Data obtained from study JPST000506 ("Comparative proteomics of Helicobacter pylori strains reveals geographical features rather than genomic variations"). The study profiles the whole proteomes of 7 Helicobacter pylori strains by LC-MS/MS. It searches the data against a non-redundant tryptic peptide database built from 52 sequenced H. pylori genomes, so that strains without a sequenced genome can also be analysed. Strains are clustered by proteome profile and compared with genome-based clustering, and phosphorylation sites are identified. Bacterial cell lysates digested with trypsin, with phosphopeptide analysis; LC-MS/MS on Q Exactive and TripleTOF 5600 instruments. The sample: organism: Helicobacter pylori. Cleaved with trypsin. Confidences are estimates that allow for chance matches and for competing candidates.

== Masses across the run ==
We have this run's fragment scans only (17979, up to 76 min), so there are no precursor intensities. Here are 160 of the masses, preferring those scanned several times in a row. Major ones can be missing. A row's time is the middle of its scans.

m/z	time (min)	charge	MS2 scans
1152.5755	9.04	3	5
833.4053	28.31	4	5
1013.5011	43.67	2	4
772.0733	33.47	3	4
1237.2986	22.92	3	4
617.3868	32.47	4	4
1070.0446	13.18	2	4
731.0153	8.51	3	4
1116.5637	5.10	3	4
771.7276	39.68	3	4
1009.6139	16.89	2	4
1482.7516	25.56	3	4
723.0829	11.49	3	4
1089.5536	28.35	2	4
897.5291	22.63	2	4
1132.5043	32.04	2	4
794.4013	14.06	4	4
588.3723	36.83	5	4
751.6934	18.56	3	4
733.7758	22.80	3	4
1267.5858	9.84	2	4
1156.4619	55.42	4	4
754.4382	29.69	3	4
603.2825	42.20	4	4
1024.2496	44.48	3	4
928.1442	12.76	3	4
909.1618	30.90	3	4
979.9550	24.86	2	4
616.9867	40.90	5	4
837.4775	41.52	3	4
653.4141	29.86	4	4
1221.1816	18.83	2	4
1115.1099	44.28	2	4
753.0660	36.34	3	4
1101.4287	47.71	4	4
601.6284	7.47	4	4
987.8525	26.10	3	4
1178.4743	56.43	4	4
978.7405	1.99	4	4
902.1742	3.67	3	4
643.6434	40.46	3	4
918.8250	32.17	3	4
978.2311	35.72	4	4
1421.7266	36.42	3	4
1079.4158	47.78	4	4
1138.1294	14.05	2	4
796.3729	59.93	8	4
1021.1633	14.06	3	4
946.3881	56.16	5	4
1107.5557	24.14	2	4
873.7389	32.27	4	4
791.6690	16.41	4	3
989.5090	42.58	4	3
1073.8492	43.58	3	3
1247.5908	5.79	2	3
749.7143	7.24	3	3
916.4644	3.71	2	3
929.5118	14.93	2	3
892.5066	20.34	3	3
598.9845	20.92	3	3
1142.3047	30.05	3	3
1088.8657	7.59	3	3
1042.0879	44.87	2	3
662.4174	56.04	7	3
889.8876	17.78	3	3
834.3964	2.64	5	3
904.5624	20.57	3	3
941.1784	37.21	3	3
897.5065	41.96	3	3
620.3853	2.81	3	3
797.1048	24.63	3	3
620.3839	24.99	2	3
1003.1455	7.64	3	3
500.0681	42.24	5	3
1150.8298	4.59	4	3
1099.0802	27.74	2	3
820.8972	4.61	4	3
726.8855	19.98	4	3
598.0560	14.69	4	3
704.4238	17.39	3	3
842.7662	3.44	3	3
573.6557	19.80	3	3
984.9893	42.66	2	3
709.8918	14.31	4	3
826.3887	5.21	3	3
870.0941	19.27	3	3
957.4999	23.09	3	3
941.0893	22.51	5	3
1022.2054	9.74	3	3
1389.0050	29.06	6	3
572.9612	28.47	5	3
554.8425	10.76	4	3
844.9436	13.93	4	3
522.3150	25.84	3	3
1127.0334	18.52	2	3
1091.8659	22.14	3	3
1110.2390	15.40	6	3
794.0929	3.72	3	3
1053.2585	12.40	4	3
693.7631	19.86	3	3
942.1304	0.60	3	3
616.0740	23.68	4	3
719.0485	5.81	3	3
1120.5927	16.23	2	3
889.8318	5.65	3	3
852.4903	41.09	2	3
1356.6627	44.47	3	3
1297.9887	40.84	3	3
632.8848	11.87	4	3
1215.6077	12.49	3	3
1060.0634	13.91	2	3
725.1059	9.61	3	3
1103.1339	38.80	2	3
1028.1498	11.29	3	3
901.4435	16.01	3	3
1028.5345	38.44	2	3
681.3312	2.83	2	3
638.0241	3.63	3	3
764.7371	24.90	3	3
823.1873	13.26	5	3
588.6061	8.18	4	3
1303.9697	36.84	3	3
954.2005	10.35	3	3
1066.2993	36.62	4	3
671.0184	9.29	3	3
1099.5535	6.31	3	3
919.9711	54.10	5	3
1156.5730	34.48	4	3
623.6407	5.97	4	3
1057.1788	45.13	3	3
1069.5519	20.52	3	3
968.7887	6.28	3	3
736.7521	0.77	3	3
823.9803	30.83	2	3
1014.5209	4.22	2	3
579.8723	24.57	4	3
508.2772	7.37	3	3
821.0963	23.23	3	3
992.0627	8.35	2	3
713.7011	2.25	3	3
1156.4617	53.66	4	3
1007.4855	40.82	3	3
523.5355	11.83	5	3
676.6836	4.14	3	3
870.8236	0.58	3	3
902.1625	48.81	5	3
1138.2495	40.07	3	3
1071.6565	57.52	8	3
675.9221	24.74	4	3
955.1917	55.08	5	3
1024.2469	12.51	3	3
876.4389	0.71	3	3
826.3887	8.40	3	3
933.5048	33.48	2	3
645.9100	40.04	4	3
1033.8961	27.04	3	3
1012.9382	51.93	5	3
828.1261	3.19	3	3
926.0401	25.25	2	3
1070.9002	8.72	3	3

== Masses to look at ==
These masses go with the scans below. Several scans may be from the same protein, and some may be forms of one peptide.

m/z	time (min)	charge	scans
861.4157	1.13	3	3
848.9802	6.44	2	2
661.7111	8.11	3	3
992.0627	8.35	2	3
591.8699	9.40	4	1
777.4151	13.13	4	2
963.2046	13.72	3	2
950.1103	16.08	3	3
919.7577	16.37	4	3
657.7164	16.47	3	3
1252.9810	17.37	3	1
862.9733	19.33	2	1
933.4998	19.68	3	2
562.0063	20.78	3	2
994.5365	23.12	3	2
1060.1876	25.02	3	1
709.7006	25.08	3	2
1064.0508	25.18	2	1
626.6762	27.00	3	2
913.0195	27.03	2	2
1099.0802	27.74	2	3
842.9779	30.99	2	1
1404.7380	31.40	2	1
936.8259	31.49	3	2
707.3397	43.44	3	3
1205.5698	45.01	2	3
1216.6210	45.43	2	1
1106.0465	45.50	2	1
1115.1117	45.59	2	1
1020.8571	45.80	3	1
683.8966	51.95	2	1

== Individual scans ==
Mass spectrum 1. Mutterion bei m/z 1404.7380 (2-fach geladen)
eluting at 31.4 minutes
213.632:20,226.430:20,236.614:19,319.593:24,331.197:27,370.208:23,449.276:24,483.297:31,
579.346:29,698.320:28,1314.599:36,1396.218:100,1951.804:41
Ranking:
- QLQLIQLVEVLEDDDERLVNDPSK: about even
Ions assigned: y3 = 331.197, b3 = 370.208, b4 = 483.297, b5-NH3 = 579.346, prec-NH3(2+) = 1396.218

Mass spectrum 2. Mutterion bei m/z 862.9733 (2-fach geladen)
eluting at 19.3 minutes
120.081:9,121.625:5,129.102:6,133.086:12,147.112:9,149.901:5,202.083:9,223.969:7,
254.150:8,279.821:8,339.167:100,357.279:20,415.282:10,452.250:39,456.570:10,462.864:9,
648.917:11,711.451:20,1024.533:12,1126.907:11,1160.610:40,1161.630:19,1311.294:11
Ranking:
- (pyro)-QLNLISLENLENTLK: more likely than not
Ions assigned: y1-H2O = 129.102, y1 = 147.112, b3 = 339.167, b4 = 452.250, y10 = 1160.610

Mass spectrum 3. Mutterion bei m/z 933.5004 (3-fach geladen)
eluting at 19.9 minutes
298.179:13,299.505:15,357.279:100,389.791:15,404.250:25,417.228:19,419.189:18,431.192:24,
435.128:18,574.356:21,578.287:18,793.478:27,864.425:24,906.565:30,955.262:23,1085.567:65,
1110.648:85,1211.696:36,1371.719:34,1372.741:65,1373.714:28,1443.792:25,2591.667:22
Ranking:
- LGIENKPAFDISAAC(cam)TGFIYLLSVAK: highly likely
Ions assigned: y4 = 404.250, PAFD internal = 431.192, y7 = 793.478, b17-H2O(2+) = 864.425, y8 = 906.565, b10 = 1085.567, y10 = 1110.648, y11 = 1211.696, y12 = 1371.719

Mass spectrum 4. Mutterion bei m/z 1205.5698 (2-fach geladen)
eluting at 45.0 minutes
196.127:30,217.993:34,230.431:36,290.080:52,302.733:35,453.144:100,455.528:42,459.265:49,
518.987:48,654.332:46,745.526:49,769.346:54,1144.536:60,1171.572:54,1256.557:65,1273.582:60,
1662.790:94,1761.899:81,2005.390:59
Ranking:
- C(cam)EYPVVYLIEDFIDQNHQK: highly likely
Ions assigned: b2 = 290.080, b3 = 453.144, y5 = 654.332, y9 = 1144.536, y10-NH3 = 1256.557, y10 = 1273.582

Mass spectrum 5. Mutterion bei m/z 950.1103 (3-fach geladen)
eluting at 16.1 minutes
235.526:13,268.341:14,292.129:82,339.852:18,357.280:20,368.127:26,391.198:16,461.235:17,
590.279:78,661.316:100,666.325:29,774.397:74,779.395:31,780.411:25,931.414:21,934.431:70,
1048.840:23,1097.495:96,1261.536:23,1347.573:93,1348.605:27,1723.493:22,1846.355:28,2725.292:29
Ranking:
- SGFVQFLTNTFSTASYYC(cam)LAEENAK: highly likely
Ions assigned: b3 = 292.129, b4 = 391.198, y4 = 461.235, y5 = 590.279, y6 = 661.316, b6 = 666.325, y7 = 774.397, y8 = 934.431, y9 = 1097.495

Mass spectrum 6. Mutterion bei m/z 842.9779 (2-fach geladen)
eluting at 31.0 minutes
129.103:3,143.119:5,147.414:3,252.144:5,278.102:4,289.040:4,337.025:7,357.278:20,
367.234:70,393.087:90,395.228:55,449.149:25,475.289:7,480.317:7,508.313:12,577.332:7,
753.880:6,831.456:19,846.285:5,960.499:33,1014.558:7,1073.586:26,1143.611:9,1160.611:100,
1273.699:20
Ranking:
- QLGLISLENLENTLK: highly likely
Ions assigned: y1-H2O = 129.103, b4-NH3 = 395.228, y4 = 475.289, b5-NH3 = 508.313, y7 = 831.456, y8 = 960.499, y9 = 1073.586, y10 = 1160.611, y11 = 1273.699

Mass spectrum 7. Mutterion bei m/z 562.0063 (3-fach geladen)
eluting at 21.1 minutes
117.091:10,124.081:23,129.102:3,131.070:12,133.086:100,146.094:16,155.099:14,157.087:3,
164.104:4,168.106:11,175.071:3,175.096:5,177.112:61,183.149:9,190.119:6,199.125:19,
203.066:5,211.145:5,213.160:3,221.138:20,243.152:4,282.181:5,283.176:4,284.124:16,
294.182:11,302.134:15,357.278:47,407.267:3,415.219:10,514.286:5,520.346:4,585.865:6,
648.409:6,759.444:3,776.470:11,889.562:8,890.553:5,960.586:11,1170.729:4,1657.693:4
Ranking:
- DSVLVPLALQQILFK: almost certain
Ions assigned: y1-H2O = 129.102, a2 = 175.071, b2 = 203.066, PLA internal = 282.181, b3-H2O = 284.124, y2 = 294.182, b3 = 302.134, y3 = 407.267, b4 = 415.219, b5 = 514.286, y4 = 520.346, y10(2+) = 585.865, y5 = 648.409, y6-NH3 = 759.444, y6 = 776.470, y7 = 889.562, y8 = 960.586, y10 = 1170.729

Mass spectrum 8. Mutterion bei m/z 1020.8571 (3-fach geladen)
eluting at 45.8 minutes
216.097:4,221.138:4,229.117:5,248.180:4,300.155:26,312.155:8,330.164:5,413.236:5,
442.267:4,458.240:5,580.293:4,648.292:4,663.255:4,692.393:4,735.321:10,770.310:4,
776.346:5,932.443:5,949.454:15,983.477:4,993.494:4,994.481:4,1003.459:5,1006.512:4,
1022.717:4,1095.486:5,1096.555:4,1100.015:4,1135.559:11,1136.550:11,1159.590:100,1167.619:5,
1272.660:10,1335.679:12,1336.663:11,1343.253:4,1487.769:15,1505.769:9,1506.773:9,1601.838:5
Ranking:
- DTLSDMLGVALAC(cam)LISQIPLTLSAE(cam)SER: less likely
- DTLSDMLGVALAC(cam)LISQIPLTISAE(cam)SER: less likely
- DTLSDMLGVALAC(cam)LISQIPLTLSAESE(cam)R: less likely
Ions assigned (first sequence): SQ internal = 216.097, b3-H2O = 312.155, b3 = 330.164, LISQ internal = 442.267, LAC(cam)L internal = 458.240, y10(2+) = 580.293, y5 = 648.292, b6 = 663.255, y6 = 735.321, b7 = 776.346, b9 = 932.443, y8 = 949.454, b10 = 1003.459, y10 = 1159.590, y11 = 1272.660, y13 = 1487.769

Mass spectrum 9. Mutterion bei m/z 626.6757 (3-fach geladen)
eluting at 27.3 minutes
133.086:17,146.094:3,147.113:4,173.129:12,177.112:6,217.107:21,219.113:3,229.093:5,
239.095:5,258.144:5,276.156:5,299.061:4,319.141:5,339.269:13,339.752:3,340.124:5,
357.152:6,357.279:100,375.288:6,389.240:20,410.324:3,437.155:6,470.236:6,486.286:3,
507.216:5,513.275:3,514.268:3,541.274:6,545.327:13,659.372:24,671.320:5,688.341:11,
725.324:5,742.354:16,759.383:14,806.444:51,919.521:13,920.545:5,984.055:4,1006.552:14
Ranking:
- NNQLAFALSLFNGVLEK: almost certain
Ions assigned: y1 = 147.113, AF internal = 219.113, b2 = 229.093, y2-H2O = 258.144, y2 = 276.156, FNG internal = 319.141, b3-NH3 = 340.124, b3 = 357.152, y3 = 389.240, b4 = 470.236, a5 = 513.275, b5 = 541.274, y5 = 545.327, y6 = 659.372, b6-NH3 = 671.320, b6 = 688.341, b7-NH3 = 742.354, b7 = 759.383, y7 = 806.444, y8 = 919.521, y9 = 1006.552

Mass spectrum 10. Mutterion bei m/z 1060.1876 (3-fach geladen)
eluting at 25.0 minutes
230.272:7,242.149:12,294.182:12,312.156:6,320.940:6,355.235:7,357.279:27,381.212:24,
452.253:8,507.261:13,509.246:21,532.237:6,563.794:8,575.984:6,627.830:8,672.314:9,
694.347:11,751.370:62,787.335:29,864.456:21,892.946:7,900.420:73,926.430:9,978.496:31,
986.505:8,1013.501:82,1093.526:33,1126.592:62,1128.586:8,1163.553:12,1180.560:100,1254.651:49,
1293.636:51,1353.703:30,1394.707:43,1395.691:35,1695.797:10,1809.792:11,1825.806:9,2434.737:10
Ranking:
- AHSNVYDLLLQVMDNATLSDNLGNQASFK: almost certain
Ions assigned: LQ internal = 242.149, y2 = 294.182, LLQ internal = 355.235, y3 = 381.212, y4 = 452.253, b9(2+) = 507.261, b5 = 509.246, b10(2+) = 563.794, b11(2+) = 627.830, b6 = 672.314, y6 = 694.347, y7 = 751.370, b7 = 787.335, y8 = 864.456, b16(2+) = 892.946, b8 = 900.420, y9 = 978.496, b9 = 1013.501, y10 = 1093.526, b10 = 1126.592, y11-NH3 = 1163.553, y11 = 1180.560, b11 = 1254.651, y12 = 1293.636, b12 = 1353.703, y13 = 1394.707, b15-H2O = 1695.797, y17 = 1825.806

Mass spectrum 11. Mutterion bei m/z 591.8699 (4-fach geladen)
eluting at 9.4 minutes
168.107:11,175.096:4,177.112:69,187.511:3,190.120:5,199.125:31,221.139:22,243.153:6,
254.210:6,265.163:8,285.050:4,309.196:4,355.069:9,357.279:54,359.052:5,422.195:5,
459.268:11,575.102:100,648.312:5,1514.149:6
Ranking: unidentified

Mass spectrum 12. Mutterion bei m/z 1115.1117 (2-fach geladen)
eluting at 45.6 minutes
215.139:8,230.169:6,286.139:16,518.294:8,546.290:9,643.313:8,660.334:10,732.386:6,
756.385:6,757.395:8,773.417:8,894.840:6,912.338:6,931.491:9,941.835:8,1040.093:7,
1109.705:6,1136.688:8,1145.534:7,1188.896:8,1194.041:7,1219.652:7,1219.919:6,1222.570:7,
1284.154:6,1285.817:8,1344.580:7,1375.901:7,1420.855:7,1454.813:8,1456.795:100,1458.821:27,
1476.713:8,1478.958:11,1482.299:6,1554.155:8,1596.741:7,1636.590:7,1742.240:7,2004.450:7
Ranking:
- GIDFINIPTTLLAQVDASVGGK: highly likely
Ions assigned: TL internal = 215.139, b3 = 286.139, y6 = 518.294, b5 = 546.290, b6-NH3 = 643.313, b6 = 660.334, y8 = 732.386, b7-NH3 = 756.385, b7 = 773.417, y10 = 931.491, y15 = 1456.795

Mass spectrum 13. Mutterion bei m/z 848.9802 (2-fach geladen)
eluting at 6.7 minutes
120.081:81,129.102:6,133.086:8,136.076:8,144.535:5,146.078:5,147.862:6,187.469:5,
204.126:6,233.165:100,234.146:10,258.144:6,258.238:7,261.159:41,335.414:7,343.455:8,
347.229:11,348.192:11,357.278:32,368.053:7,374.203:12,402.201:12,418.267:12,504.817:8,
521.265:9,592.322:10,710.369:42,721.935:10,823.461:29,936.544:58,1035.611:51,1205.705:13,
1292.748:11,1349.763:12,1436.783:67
Ranking:
- FLSGSGLVLIYEALSK: almost certain
Ions assigned: imm. F = 120.081, y1-H2O = 129.102, imm. Y = 136.076, a2 = 233.165, y2 = 234.146, LSG internal = 258.144, b2 = 261.159, y3 = 347.229, b3 = 348.192, y4 = 418.267, y6 = 710.369, y7 = 823.461, y8 = 936.544, y9 = 1035.611, y11 = 1205.705, y12 = 1292.748, y13 = 1349.763, y14 = 1436.783

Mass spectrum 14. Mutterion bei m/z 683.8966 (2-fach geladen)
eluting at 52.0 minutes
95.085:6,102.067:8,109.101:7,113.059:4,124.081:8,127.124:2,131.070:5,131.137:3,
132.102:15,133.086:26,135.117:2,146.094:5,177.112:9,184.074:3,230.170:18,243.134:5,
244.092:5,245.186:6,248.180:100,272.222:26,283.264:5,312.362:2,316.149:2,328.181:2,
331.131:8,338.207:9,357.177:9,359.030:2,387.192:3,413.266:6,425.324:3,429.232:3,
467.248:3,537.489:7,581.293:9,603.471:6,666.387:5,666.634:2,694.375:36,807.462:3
Ranking:
- (pyro)-QILENIIDSLII: almost certain
Ions assigned: y1 = 132.102, y2 = 245.186, IDS internal = 316.149, b3 = 338.207, LEN internal = 357.177, IIDS internal = 429.232, b4 = 467.248, b5 = 581.293, a6 = 666.387, b6 = 694.375, b7 = 807.462

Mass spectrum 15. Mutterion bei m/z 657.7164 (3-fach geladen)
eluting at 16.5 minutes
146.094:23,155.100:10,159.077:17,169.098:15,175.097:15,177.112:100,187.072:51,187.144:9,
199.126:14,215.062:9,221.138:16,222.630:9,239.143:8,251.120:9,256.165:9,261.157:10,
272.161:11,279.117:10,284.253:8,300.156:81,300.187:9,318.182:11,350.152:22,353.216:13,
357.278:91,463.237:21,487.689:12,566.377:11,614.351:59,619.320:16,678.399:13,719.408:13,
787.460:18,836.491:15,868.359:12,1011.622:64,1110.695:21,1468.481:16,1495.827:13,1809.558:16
Ranking:
- DALVAFMLVGVLKPVVGDK: highly likely
Ions assigned: a2 = 159.077, b2 = 187.072, VGV internal = 256.165, a3 = 272.161, b3 = 300.156, VAF internal = 318.182, AFM internal = 350.152, PVVG internal = 353.216, AFML internal = 463.237, y6 = 614.351, b14-NH3(2+) = 719.408, y16(2+) = 836.491, y10 = 1011.622, y11 = 1110.695

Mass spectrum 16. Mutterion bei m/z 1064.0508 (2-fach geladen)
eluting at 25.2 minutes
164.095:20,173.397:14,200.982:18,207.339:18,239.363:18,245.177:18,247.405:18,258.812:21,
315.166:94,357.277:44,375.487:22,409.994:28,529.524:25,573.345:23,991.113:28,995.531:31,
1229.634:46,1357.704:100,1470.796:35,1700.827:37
Ranking:
- NSLLDNIQAYFFQAQNIK: highly likely
Ions assigned: b3 = 315.166, y5 = 573.345, y8 = 995.531, y10 = 1229.634, y11 = 1357.704, y12 = 1470.796

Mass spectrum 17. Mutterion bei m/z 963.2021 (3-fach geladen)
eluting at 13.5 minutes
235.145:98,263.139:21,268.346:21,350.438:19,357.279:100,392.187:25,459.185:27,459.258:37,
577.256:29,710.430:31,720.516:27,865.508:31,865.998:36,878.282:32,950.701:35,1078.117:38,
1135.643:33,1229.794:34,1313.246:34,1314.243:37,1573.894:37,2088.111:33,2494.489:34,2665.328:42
Ranking:
- VYGGELNAQILGVISNYEILRPLVEK: about even
Ions assigned: a2 = 235.145, b2 = 263.139, y15(2+) = 865.508, y19(2+) = 1078.117, y24(2+) = 1313.246, y13 = 1573.894

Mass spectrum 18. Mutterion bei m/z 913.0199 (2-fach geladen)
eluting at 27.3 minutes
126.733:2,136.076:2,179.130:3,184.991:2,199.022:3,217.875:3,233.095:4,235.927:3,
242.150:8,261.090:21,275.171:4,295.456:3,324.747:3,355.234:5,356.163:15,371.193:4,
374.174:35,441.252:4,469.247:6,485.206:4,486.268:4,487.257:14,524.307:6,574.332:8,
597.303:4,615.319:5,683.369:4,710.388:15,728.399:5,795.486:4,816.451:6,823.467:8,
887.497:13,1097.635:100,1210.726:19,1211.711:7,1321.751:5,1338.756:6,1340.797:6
Ranking:
- EMLLQIPIALEWLQK: almost certain
Ions assigned: a2 = 233.095, LQ internal = 242.150, b2 = 261.090, y2 = 275.171, LLQ internal = 355.234, b3-H2O = 356.163, b3 = 374.174, b4-H2O = 469.247, b4 = 487.257, PIALE internal = 524.307, y4 = 574.332, b5-H2O = 597.303, b5 = 615.319, b6-H2O = 710.388, b6 = 728.399, y6 = 816.451, y7 = 887.497, y9 = 1097.635, y10 = 1210.726, y11-NH3 = 1321.751

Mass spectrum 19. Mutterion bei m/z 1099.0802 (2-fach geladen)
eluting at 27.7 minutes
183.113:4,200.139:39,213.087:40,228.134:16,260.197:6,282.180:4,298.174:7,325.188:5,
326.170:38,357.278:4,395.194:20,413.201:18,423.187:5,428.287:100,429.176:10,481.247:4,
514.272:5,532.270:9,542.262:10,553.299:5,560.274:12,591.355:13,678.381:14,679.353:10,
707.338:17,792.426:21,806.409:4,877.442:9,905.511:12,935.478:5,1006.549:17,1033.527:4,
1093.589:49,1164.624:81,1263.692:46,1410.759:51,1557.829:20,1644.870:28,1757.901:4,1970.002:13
Ranking:
- NLPDLSFFVASTLNSYPALK: almost certain
Ions assigned: a2 = 200.139, PD internal = 213.087, b2 = 228.134, y2 = 260.197, PAL internal = 282.180, b3 = 325.188, LPD internal = 326.170, PDLS internal = 413.201, b4-NH3 = 423.187, y4 = 428.287, SFFV internal = 481.247, b5 = 553.299, PDLSF internal = 560.274, y5 = 591.355, y6 = 678.381, PDLSFF internal = 707.338, y7 = 792.426, y8 = 905.511, y9 = 1006.549, b9 = 1033.527, y10 = 1093.589, y11 = 1164.624, y12 = 1263.692, y13 = 1410.759, y14 = 1557.829, y15 = 1644.870, y18 = 1970.002

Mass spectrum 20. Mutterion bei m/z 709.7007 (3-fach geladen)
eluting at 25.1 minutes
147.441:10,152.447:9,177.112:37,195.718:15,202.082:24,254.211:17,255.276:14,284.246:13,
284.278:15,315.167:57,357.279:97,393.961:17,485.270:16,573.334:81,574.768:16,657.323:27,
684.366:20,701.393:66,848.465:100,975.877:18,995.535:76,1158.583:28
Same neutral mass as scan 16, at another charge and at about the same time. Recurring here: that scan's b3, y5 and y8.
Ranking:
- NSLLDNIQAYFFQAQNIK: highly likely
Ions assigned: b2 = 202.082, b3 = 315.167, y4-NH3 = 485.270, y5 = 573.334, b6 = 657.323, y6-NH3 = 684.366, y6 = 701.393, y7 = 848.465, y8 = 995.535, y9 = 1158.583

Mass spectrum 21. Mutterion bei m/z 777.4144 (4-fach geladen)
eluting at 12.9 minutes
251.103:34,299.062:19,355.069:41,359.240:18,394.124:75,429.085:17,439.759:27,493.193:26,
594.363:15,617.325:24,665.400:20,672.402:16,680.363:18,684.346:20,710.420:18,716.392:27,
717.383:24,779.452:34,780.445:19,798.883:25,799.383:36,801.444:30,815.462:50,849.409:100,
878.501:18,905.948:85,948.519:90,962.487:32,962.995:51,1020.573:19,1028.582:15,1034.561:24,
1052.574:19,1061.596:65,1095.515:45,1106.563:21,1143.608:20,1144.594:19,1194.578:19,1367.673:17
Ranking: no reliable match

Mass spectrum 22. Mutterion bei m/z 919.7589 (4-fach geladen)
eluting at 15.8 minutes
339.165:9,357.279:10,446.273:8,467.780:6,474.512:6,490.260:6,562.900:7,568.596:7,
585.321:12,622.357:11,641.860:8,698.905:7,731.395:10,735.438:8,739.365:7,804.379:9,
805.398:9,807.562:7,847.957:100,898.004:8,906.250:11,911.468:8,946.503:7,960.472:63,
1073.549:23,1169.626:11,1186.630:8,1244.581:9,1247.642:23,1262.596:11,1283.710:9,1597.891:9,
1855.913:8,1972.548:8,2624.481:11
Ranking:
- SIQNLKPSMVALITGLSEVPPAGSVLIGVENDSIAR: about even
Ions assigned: y4 = 446.273, b11(2+) = 585.321, b12(2+) = 641.860, y7 = 804.379, y17(2+) = 847.957, y9 = 960.472, y10 = 1073.549, b11 = 1169.626, y11 = 1186.630

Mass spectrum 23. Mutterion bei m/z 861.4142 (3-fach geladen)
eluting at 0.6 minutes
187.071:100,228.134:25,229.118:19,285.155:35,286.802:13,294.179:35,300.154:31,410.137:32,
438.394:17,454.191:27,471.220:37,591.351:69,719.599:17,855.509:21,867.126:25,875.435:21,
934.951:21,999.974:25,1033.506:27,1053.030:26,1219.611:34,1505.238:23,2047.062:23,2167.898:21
Ranking:
- DALNGIMDYLQESVGTHM(ox)PSIFK: highly likely
Ions assigned: b2 = 187.071, LN internal = 228.134, LNG internal = 285.155, y2 = 294.179, b3 = 300.154, MDY internal = 410.137, b5-NH3 = 454.191, b5 = 471.220, y5 = 591.351, y7 = 875.435, y17(2+) = 999.974, y9 = 1033.506, y11 = 1219.611

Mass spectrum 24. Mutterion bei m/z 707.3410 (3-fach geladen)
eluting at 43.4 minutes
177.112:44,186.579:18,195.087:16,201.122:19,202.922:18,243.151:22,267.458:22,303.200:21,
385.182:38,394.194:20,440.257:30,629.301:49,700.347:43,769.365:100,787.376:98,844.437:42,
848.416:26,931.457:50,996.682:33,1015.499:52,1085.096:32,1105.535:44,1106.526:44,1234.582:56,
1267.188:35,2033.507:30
Ranking:
- HTFSGVASVESSSGEAFHVGK: highly likely
Ions assigned: y3 = 303.200, b8-H2O(2+) = 385.182, b8(2+) = 394.194, y4 = 440.257, b6 = 629.301, b7 = 700.347, b8-H2O = 769.365, b8 = 787.376, y8 = 844.437, y9 = 931.457, b10 = 1015.499, y11 = 1105.535, y12 = 1234.582

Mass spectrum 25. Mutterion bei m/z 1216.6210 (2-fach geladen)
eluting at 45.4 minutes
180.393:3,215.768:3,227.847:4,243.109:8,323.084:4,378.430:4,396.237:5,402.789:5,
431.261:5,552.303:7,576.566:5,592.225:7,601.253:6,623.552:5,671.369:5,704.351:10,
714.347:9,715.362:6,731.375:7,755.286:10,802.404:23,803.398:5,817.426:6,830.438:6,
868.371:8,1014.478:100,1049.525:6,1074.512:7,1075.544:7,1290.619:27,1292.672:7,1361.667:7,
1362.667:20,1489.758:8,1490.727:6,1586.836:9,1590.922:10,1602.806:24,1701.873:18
Ranking:
- FDLNAGIVLQAYIPDSYEYLK: highly likely
Ions assigned: NAG internal = 243.109, y4 = 552.303, PDSYE internal = 592.225, b6-NH3 = 601.253, b7-NH3 = 714.347, y5 = 715.362, b7 = 731.375, PDSYEY internal = 755.286, y6 = 802.404, b8 = 830.438, y8 = 1014.478, y10 = 1290.619, y11 = 1361.667, y13 = 1602.806, y14 = 1701.873

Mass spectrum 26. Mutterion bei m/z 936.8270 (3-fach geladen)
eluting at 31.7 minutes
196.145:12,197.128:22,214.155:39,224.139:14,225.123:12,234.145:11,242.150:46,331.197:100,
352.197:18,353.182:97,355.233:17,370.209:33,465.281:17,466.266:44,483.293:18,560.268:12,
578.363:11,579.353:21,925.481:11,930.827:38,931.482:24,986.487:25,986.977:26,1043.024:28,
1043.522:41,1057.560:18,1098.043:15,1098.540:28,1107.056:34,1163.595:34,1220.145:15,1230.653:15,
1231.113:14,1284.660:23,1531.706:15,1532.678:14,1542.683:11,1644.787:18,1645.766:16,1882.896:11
Ranking:
- QLQLIQLVEVLEDDDERLVNDPSK: almost certain
Ions assigned: a2 = 214.155, b2-H2O = 224.139, b2-NH3 = 225.123, y2 = 234.145, b2 = 242.150, y3 = 331.197, b3-H2O = 352.197, b3-NH3 = 353.182, LQL internal = 355.233, b3 = 370.209, b4-H2O = 465.281, b4-NH3 = 466.266, b4 = 483.293, y5 = 560.268, b5-H2O = 578.363, b5-NH3 = 579.353, prec-H2O(3+) = 930.827, y17(2+) = 986.487, y18(2+) = 1043.024, y18(2+)+i = 1043.522, y9 = 1057.560, y19-H2O(2+) = 1098.043, y19-NH3(2+) = 1098.540, y19(2+) = 1107.056, y20(2+) = 1163.595, y21(2+) = 1220.145, y13 = 1531.706, y14 = 1644.787

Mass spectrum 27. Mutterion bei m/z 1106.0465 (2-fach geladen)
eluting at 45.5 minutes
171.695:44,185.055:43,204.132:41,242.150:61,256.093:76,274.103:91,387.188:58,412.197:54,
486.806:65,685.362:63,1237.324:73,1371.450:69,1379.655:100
Ranking:
- DSALIGQFGVGFYSAFM(ox)VASK: about even
Ions assigned: b2-H2O = 185.055, b3-H2O = 256.093, b3 = 274.103, b4 = 387.188, b7 = 685.362, y13 = 1379.655

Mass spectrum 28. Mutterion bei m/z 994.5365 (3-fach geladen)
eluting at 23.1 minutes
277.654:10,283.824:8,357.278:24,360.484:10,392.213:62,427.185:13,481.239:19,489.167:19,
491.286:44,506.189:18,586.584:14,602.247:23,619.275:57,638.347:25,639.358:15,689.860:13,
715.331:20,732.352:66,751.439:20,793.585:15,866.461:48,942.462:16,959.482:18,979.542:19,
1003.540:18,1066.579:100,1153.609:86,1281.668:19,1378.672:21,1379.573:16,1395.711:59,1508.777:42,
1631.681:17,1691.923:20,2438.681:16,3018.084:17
Ranking:
- IDNKFIINPNTSLLNQSSLDLFVSGTK with an M+3 precursor: more likely than not
Ions assigned: y4 = 392.213, y5 = 491.286, y6 = 638.347, y7 = 751.439, y8 = 866.461, y9 = 979.542, y10 = 1066.579, y11 = 1153.609, y12 = 1281.668, y13-NH3 = 1378.672, y13 = 1395.711

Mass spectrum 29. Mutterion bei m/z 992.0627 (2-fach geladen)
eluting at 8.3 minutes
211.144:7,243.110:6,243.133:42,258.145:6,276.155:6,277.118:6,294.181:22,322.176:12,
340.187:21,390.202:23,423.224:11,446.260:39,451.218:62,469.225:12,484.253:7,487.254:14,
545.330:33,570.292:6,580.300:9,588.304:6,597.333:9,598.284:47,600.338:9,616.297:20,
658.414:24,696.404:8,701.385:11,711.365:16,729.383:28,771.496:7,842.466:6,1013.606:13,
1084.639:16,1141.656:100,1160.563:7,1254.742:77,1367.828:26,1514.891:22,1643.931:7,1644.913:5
Ranking:
- EPLEFIIGANQIIVGLEK: almost certain
Ions assigned: PL internal = 211.144, NQ internal = 243.110, LE internal = 243.133, y2-H2O = 258.145, y2 = 276.155, EF internal = 277.118, b3-H2O = 322.176, b3 = 340.187, LEF internal = 390.202, y4 = 446.260, b4-H2O = 451.218, b4 = 469.225, PLEF internal = 487.254, y5 = 545.330, a5 = 588.304, b5-H2O = 598.284, PLEFI internal = 600.338, b5 = 616.297, y6 = 658.414, a6 = 701.385, b6-H2O = 711.365, b6 = 729.383, y7 = 771.496, b7 = 842.466, y9 = 1013.606, y10 = 1084.639, y11 = 1141.656, y12 = 1254.742, y13 = 1367.828, y14 = 1514.891, y15 = 1643.931

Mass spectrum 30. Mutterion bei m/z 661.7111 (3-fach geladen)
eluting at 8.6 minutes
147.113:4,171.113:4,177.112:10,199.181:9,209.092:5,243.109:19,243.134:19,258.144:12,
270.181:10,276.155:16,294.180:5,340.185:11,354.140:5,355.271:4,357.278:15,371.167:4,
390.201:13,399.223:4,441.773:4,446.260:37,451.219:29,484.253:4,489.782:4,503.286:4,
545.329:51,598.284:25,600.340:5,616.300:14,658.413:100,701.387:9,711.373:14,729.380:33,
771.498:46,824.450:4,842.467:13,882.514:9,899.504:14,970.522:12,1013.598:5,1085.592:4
Same neutral mass as scan 29, in a different charge state and at about the same time. Shared peaks include that scan's b6, b7, y2, y4, y5, y6, y7 and y9.
Ranking:
- EPLEFIIGANQIIVGLEK: almost certain
Ions assigned: y1 = 147.113, IG internal = 171.113, b2-H2O = 209.092, NQ internal = 243.109, LE internal = 243.134, y2-H2O = 258.144, IVG internal = 270.181, y2 = 276.155, b3 = 340.185, GANQ internal = 371.167, LEF internal = 390.201, VGLE internal = 399.223, y8-NH3(2+) = 441.773, y4 = 446.260, b4-H2O = 451.219, LEFI internal = 503.286, y5 = 545.329, b5-H2O = 598.284, PLEFI internal = 600.340, b5 = 616.300, y6 = 658.413, a6 = 701.387, b6-H2O = 711.373, b6 = 729.380, y7 = 771.498, b7-H2O = 824.450, b7 = 842.467, b9 = 970.522, y9 = 1013.598

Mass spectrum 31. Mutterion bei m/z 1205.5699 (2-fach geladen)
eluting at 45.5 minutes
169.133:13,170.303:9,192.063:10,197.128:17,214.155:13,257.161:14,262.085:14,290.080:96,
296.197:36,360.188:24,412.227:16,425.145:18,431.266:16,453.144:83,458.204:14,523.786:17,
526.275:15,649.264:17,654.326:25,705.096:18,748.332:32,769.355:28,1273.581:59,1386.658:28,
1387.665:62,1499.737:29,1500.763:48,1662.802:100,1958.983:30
Same precursor as scan 4. Shared peaks include scan 4's b2, b3, y5 and y10.
Ranking:
- C(cam)EYPVVYLIEDFIDQNHQK: almost certain
Ions assigned: PV-CO internal = 169.133, PV internal = 197.128, y2-H2O = 257.161, a2 = 262.085, b2 = 290.080, PVV internal = 296.197, YPV internal = 360.188, y3 = 412.227, a3 = 425.145, b3 = 453.144, y4 = 526.275, b5 = 649.264, y5 = 654.326, b6 = 748.332, y6 = 769.355, y10 = 1273.581, y11 = 1386.658, y12 = 1499.737, y13 = 1662.802

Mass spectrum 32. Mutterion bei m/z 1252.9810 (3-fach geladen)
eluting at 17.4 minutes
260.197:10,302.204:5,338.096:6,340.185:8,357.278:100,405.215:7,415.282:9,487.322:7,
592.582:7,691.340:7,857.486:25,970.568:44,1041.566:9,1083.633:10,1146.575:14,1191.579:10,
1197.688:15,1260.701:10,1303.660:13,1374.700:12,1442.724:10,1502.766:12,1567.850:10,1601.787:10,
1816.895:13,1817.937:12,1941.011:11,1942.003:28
Ranking:
- EMRPIFSQNSIALELSPLEVQDIDTLEDLELAK: about even
Ions assigned: y10 = 1146.575, b11 = 1303.660, b12 = 1374.700, y13 = 1502.766, b16 = 1816.895, y17 = 1941.011

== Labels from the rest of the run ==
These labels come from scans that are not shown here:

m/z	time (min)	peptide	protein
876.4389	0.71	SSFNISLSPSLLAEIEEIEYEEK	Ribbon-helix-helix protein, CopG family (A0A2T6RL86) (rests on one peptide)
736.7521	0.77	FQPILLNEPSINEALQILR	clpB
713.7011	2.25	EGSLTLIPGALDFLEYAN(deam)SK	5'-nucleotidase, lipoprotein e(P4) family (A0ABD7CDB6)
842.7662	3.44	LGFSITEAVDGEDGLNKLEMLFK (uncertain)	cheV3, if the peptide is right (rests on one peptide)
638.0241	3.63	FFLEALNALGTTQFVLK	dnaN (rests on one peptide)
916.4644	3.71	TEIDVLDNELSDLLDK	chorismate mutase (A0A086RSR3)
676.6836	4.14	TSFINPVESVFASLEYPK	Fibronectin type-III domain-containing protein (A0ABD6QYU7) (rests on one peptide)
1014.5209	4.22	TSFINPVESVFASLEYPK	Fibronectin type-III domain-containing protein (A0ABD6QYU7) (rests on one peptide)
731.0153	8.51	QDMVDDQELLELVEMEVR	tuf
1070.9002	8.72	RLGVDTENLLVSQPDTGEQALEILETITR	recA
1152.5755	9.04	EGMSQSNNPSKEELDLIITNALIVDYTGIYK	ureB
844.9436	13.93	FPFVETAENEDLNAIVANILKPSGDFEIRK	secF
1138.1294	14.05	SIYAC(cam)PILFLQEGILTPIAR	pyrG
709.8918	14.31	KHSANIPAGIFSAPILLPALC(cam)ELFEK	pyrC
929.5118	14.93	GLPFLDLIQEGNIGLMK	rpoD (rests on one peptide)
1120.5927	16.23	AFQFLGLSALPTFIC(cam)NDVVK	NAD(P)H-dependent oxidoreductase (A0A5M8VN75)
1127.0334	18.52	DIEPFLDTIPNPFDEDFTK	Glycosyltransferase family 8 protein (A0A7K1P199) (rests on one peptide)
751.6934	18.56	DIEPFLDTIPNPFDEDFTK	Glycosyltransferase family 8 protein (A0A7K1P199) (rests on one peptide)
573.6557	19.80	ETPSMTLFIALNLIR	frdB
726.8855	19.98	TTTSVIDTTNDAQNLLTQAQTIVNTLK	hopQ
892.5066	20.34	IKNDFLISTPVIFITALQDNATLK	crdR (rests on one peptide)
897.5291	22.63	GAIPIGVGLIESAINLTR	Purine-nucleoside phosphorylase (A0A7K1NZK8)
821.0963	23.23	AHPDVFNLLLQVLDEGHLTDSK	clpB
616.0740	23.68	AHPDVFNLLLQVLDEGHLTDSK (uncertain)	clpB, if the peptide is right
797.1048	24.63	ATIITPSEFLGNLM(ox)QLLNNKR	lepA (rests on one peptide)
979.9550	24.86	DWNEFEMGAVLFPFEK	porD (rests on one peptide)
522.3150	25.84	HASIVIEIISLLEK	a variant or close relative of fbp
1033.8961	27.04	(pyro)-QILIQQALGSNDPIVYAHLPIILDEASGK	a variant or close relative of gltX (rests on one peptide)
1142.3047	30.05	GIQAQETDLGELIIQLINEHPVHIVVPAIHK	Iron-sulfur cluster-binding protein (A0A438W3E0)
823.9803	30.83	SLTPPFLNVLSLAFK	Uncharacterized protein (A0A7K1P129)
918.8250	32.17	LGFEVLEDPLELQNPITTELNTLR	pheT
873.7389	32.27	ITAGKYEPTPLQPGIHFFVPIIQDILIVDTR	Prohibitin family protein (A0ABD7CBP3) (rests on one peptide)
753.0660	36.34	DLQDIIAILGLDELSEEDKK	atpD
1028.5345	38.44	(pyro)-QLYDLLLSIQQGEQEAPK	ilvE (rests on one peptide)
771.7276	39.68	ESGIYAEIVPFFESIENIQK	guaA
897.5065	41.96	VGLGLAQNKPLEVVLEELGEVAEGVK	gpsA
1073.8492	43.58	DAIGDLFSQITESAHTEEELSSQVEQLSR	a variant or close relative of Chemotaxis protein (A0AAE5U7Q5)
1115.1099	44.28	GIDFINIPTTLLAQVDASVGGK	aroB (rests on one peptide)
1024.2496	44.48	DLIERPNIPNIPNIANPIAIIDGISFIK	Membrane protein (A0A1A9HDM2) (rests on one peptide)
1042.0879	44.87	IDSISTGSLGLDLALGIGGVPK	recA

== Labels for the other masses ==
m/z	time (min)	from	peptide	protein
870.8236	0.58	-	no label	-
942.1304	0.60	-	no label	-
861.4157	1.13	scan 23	DALNGIMDYLQESVGTHM(ox)PSIFK	Methyl-accepting chemotaxis protein (A0AB37UXN8)
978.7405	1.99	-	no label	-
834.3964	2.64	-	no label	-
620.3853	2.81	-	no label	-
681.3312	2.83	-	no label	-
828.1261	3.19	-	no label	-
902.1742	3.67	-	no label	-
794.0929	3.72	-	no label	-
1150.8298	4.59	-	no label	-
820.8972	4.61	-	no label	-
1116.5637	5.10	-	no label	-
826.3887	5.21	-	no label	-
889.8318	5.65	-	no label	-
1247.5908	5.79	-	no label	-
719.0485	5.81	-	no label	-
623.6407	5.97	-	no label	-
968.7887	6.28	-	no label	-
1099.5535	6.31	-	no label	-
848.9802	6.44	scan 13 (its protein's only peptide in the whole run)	FLSGSGLVLIYEALSK	glk (rests on one peptide)
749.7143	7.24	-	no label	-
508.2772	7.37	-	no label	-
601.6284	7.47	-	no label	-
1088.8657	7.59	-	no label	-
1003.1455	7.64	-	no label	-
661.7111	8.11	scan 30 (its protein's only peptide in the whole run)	EPLEFIIGANQIIVGLEK	slyD (rests on one peptide)
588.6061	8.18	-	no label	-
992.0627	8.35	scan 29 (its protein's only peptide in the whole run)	EPLEFIIGANQIIVGLEK	slyD (rests on one peptide)
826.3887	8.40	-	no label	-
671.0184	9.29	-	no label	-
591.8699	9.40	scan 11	no label	-
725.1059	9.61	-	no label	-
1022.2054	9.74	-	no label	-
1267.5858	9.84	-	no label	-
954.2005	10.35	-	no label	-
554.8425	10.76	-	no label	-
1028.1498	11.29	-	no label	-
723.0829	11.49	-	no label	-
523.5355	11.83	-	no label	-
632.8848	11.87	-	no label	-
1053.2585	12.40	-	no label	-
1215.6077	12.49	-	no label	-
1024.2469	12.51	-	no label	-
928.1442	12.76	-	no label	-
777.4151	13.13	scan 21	no label	-
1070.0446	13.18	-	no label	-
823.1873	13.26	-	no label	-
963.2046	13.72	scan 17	VYGGELNAQILGVISNYEILRPLVEK (uncertain)	purU, if the peptide is right
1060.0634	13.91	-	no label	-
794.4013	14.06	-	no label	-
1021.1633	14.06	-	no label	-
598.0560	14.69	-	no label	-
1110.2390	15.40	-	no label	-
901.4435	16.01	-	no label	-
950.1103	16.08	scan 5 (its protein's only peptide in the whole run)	SGFVQFLTNTFSTASYYC(cam)LAEENAK	cagA (rests on one peptide)
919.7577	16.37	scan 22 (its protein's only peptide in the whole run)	SIQNLKPSMVALITGLSEVPPAGSVLIGVENDSIAR (uncertain)	infB, if the peptide is right (rests on one peptide)
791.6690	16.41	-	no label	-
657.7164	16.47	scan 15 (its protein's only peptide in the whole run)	DALVAFMLVGVLKPVVGDK	D-3-phosphoglycerate dehydrogenase (A0A293TZX6) (rests on one peptide)
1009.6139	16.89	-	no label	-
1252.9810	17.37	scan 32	EMRPIFSQNSIALELSPLEVQDIDTLEDLELAK (uncertain)	Pseudaminic acid cytidylyltransferase (A0AAX0RIL1), if the peptide is right
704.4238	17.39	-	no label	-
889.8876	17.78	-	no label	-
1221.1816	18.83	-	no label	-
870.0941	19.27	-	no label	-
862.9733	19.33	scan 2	(pyro)-QLNLISLENLENTLK (uncertain)	Restriction endonuclease (A0A496JDE3), if the peptide is right
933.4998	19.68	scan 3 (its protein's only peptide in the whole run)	LGIENKPAFDISAAC(cam)TGFIYLLSVAK	fabH (rests on one peptide)
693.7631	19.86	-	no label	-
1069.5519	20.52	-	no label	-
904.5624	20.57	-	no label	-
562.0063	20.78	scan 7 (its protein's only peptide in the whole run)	DSVLVPLALQQILFK	folK (rests on one peptide)
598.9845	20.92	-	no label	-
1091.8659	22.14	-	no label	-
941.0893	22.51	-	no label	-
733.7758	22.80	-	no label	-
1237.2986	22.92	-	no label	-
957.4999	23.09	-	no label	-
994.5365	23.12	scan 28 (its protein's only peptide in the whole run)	IDNKFIINPNTSLLNQSSLDLFVSGTK with an M+3 precursor (uncertain)	a variant or close relative of pnp, if the peptide is right (rests on one peptide)
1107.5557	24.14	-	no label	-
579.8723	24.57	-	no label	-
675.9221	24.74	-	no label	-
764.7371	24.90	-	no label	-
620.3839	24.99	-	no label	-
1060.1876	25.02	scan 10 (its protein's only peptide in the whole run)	AHSNVYDLLLQVMDNATLSDNLGNQASFK	Chaperone protein ClpB (A0A4Y4XP72) (rests on one peptide)
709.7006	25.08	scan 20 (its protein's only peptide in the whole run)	NSLLDNIQAYFFQAQNIK	mreC (rests on one peptide)
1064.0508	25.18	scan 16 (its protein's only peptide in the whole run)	NSLLDNIQAYFFQAQNIK	mreC (rests on one peptide)
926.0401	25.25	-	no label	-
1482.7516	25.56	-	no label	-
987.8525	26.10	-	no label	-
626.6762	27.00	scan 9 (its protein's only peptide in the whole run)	NNQLAFALSLFNGVLEK	nusB (rests on one peptide)
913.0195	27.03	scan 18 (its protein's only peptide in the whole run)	EMLLQIPIALEWLQK	polA (rests on one peptide)
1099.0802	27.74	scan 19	NLPDLSFFVASTLNSYPALK	Outer membrane efflux protein (A0AAD1G2Z6)
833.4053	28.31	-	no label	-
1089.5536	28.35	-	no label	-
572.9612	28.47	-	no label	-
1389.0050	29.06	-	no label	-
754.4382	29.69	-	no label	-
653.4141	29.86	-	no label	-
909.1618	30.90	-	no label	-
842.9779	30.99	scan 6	QLGLISLENLENTLK	a variant or close relative of Restriction endonuclease (A0A496JDE3)
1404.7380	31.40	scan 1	QLQLIQLVEVLEDDDERLVNDPSK (uncertain)	nusA, if the peptide is right
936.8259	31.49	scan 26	QLQLIQLVEVLEDDDERLVNDPSK	nusA
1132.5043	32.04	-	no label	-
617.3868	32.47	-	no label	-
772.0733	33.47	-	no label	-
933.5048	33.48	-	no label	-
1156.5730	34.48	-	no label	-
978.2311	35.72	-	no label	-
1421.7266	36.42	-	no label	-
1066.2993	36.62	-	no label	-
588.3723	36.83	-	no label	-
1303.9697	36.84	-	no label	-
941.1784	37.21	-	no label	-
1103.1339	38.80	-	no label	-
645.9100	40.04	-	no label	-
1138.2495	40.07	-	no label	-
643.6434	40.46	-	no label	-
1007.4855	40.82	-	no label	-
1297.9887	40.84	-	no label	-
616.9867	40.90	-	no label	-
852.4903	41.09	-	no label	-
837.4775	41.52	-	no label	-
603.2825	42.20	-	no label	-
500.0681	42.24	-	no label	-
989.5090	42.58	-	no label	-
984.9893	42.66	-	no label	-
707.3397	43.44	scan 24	HTFSGVASVESSSGEAFHVGK	AHSG of Bos taurus, a contaminant
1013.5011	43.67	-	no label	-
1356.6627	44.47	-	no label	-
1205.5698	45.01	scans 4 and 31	C(cam)EYPVVYLIEDFIDQNHQK	a variant or close relative of pyrG
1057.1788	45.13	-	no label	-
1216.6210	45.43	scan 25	FDLNAGIVLQAYIPDSYEYLK	L-glutamate gamma-semialdehyde dehydrogenase (A0A6F8ESG6)
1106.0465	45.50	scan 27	DSALIGQFGVGFYSAFM(ox)VASK (uncertain)	htpG, if the peptide is right
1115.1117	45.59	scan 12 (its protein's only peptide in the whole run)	GIDFINIPTTLLAQVDASVGGK	aroB (rests on one peptide)
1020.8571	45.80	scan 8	DTLSDMLGVALAC(cam)LISQIPLTLSAE(cam)SER (only a guess)	a variant or close relative of L-glutamate gamma-semialdehyde dehydrogenase (A0A6F8ESG6), if the peptide is right
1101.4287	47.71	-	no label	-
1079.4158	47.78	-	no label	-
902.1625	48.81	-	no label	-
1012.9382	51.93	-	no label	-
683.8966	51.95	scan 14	(pyro)-QILENIIDSLII	a variant or close relative of Purine-nucleoside phosphorylase (A0A7K1NZK8)
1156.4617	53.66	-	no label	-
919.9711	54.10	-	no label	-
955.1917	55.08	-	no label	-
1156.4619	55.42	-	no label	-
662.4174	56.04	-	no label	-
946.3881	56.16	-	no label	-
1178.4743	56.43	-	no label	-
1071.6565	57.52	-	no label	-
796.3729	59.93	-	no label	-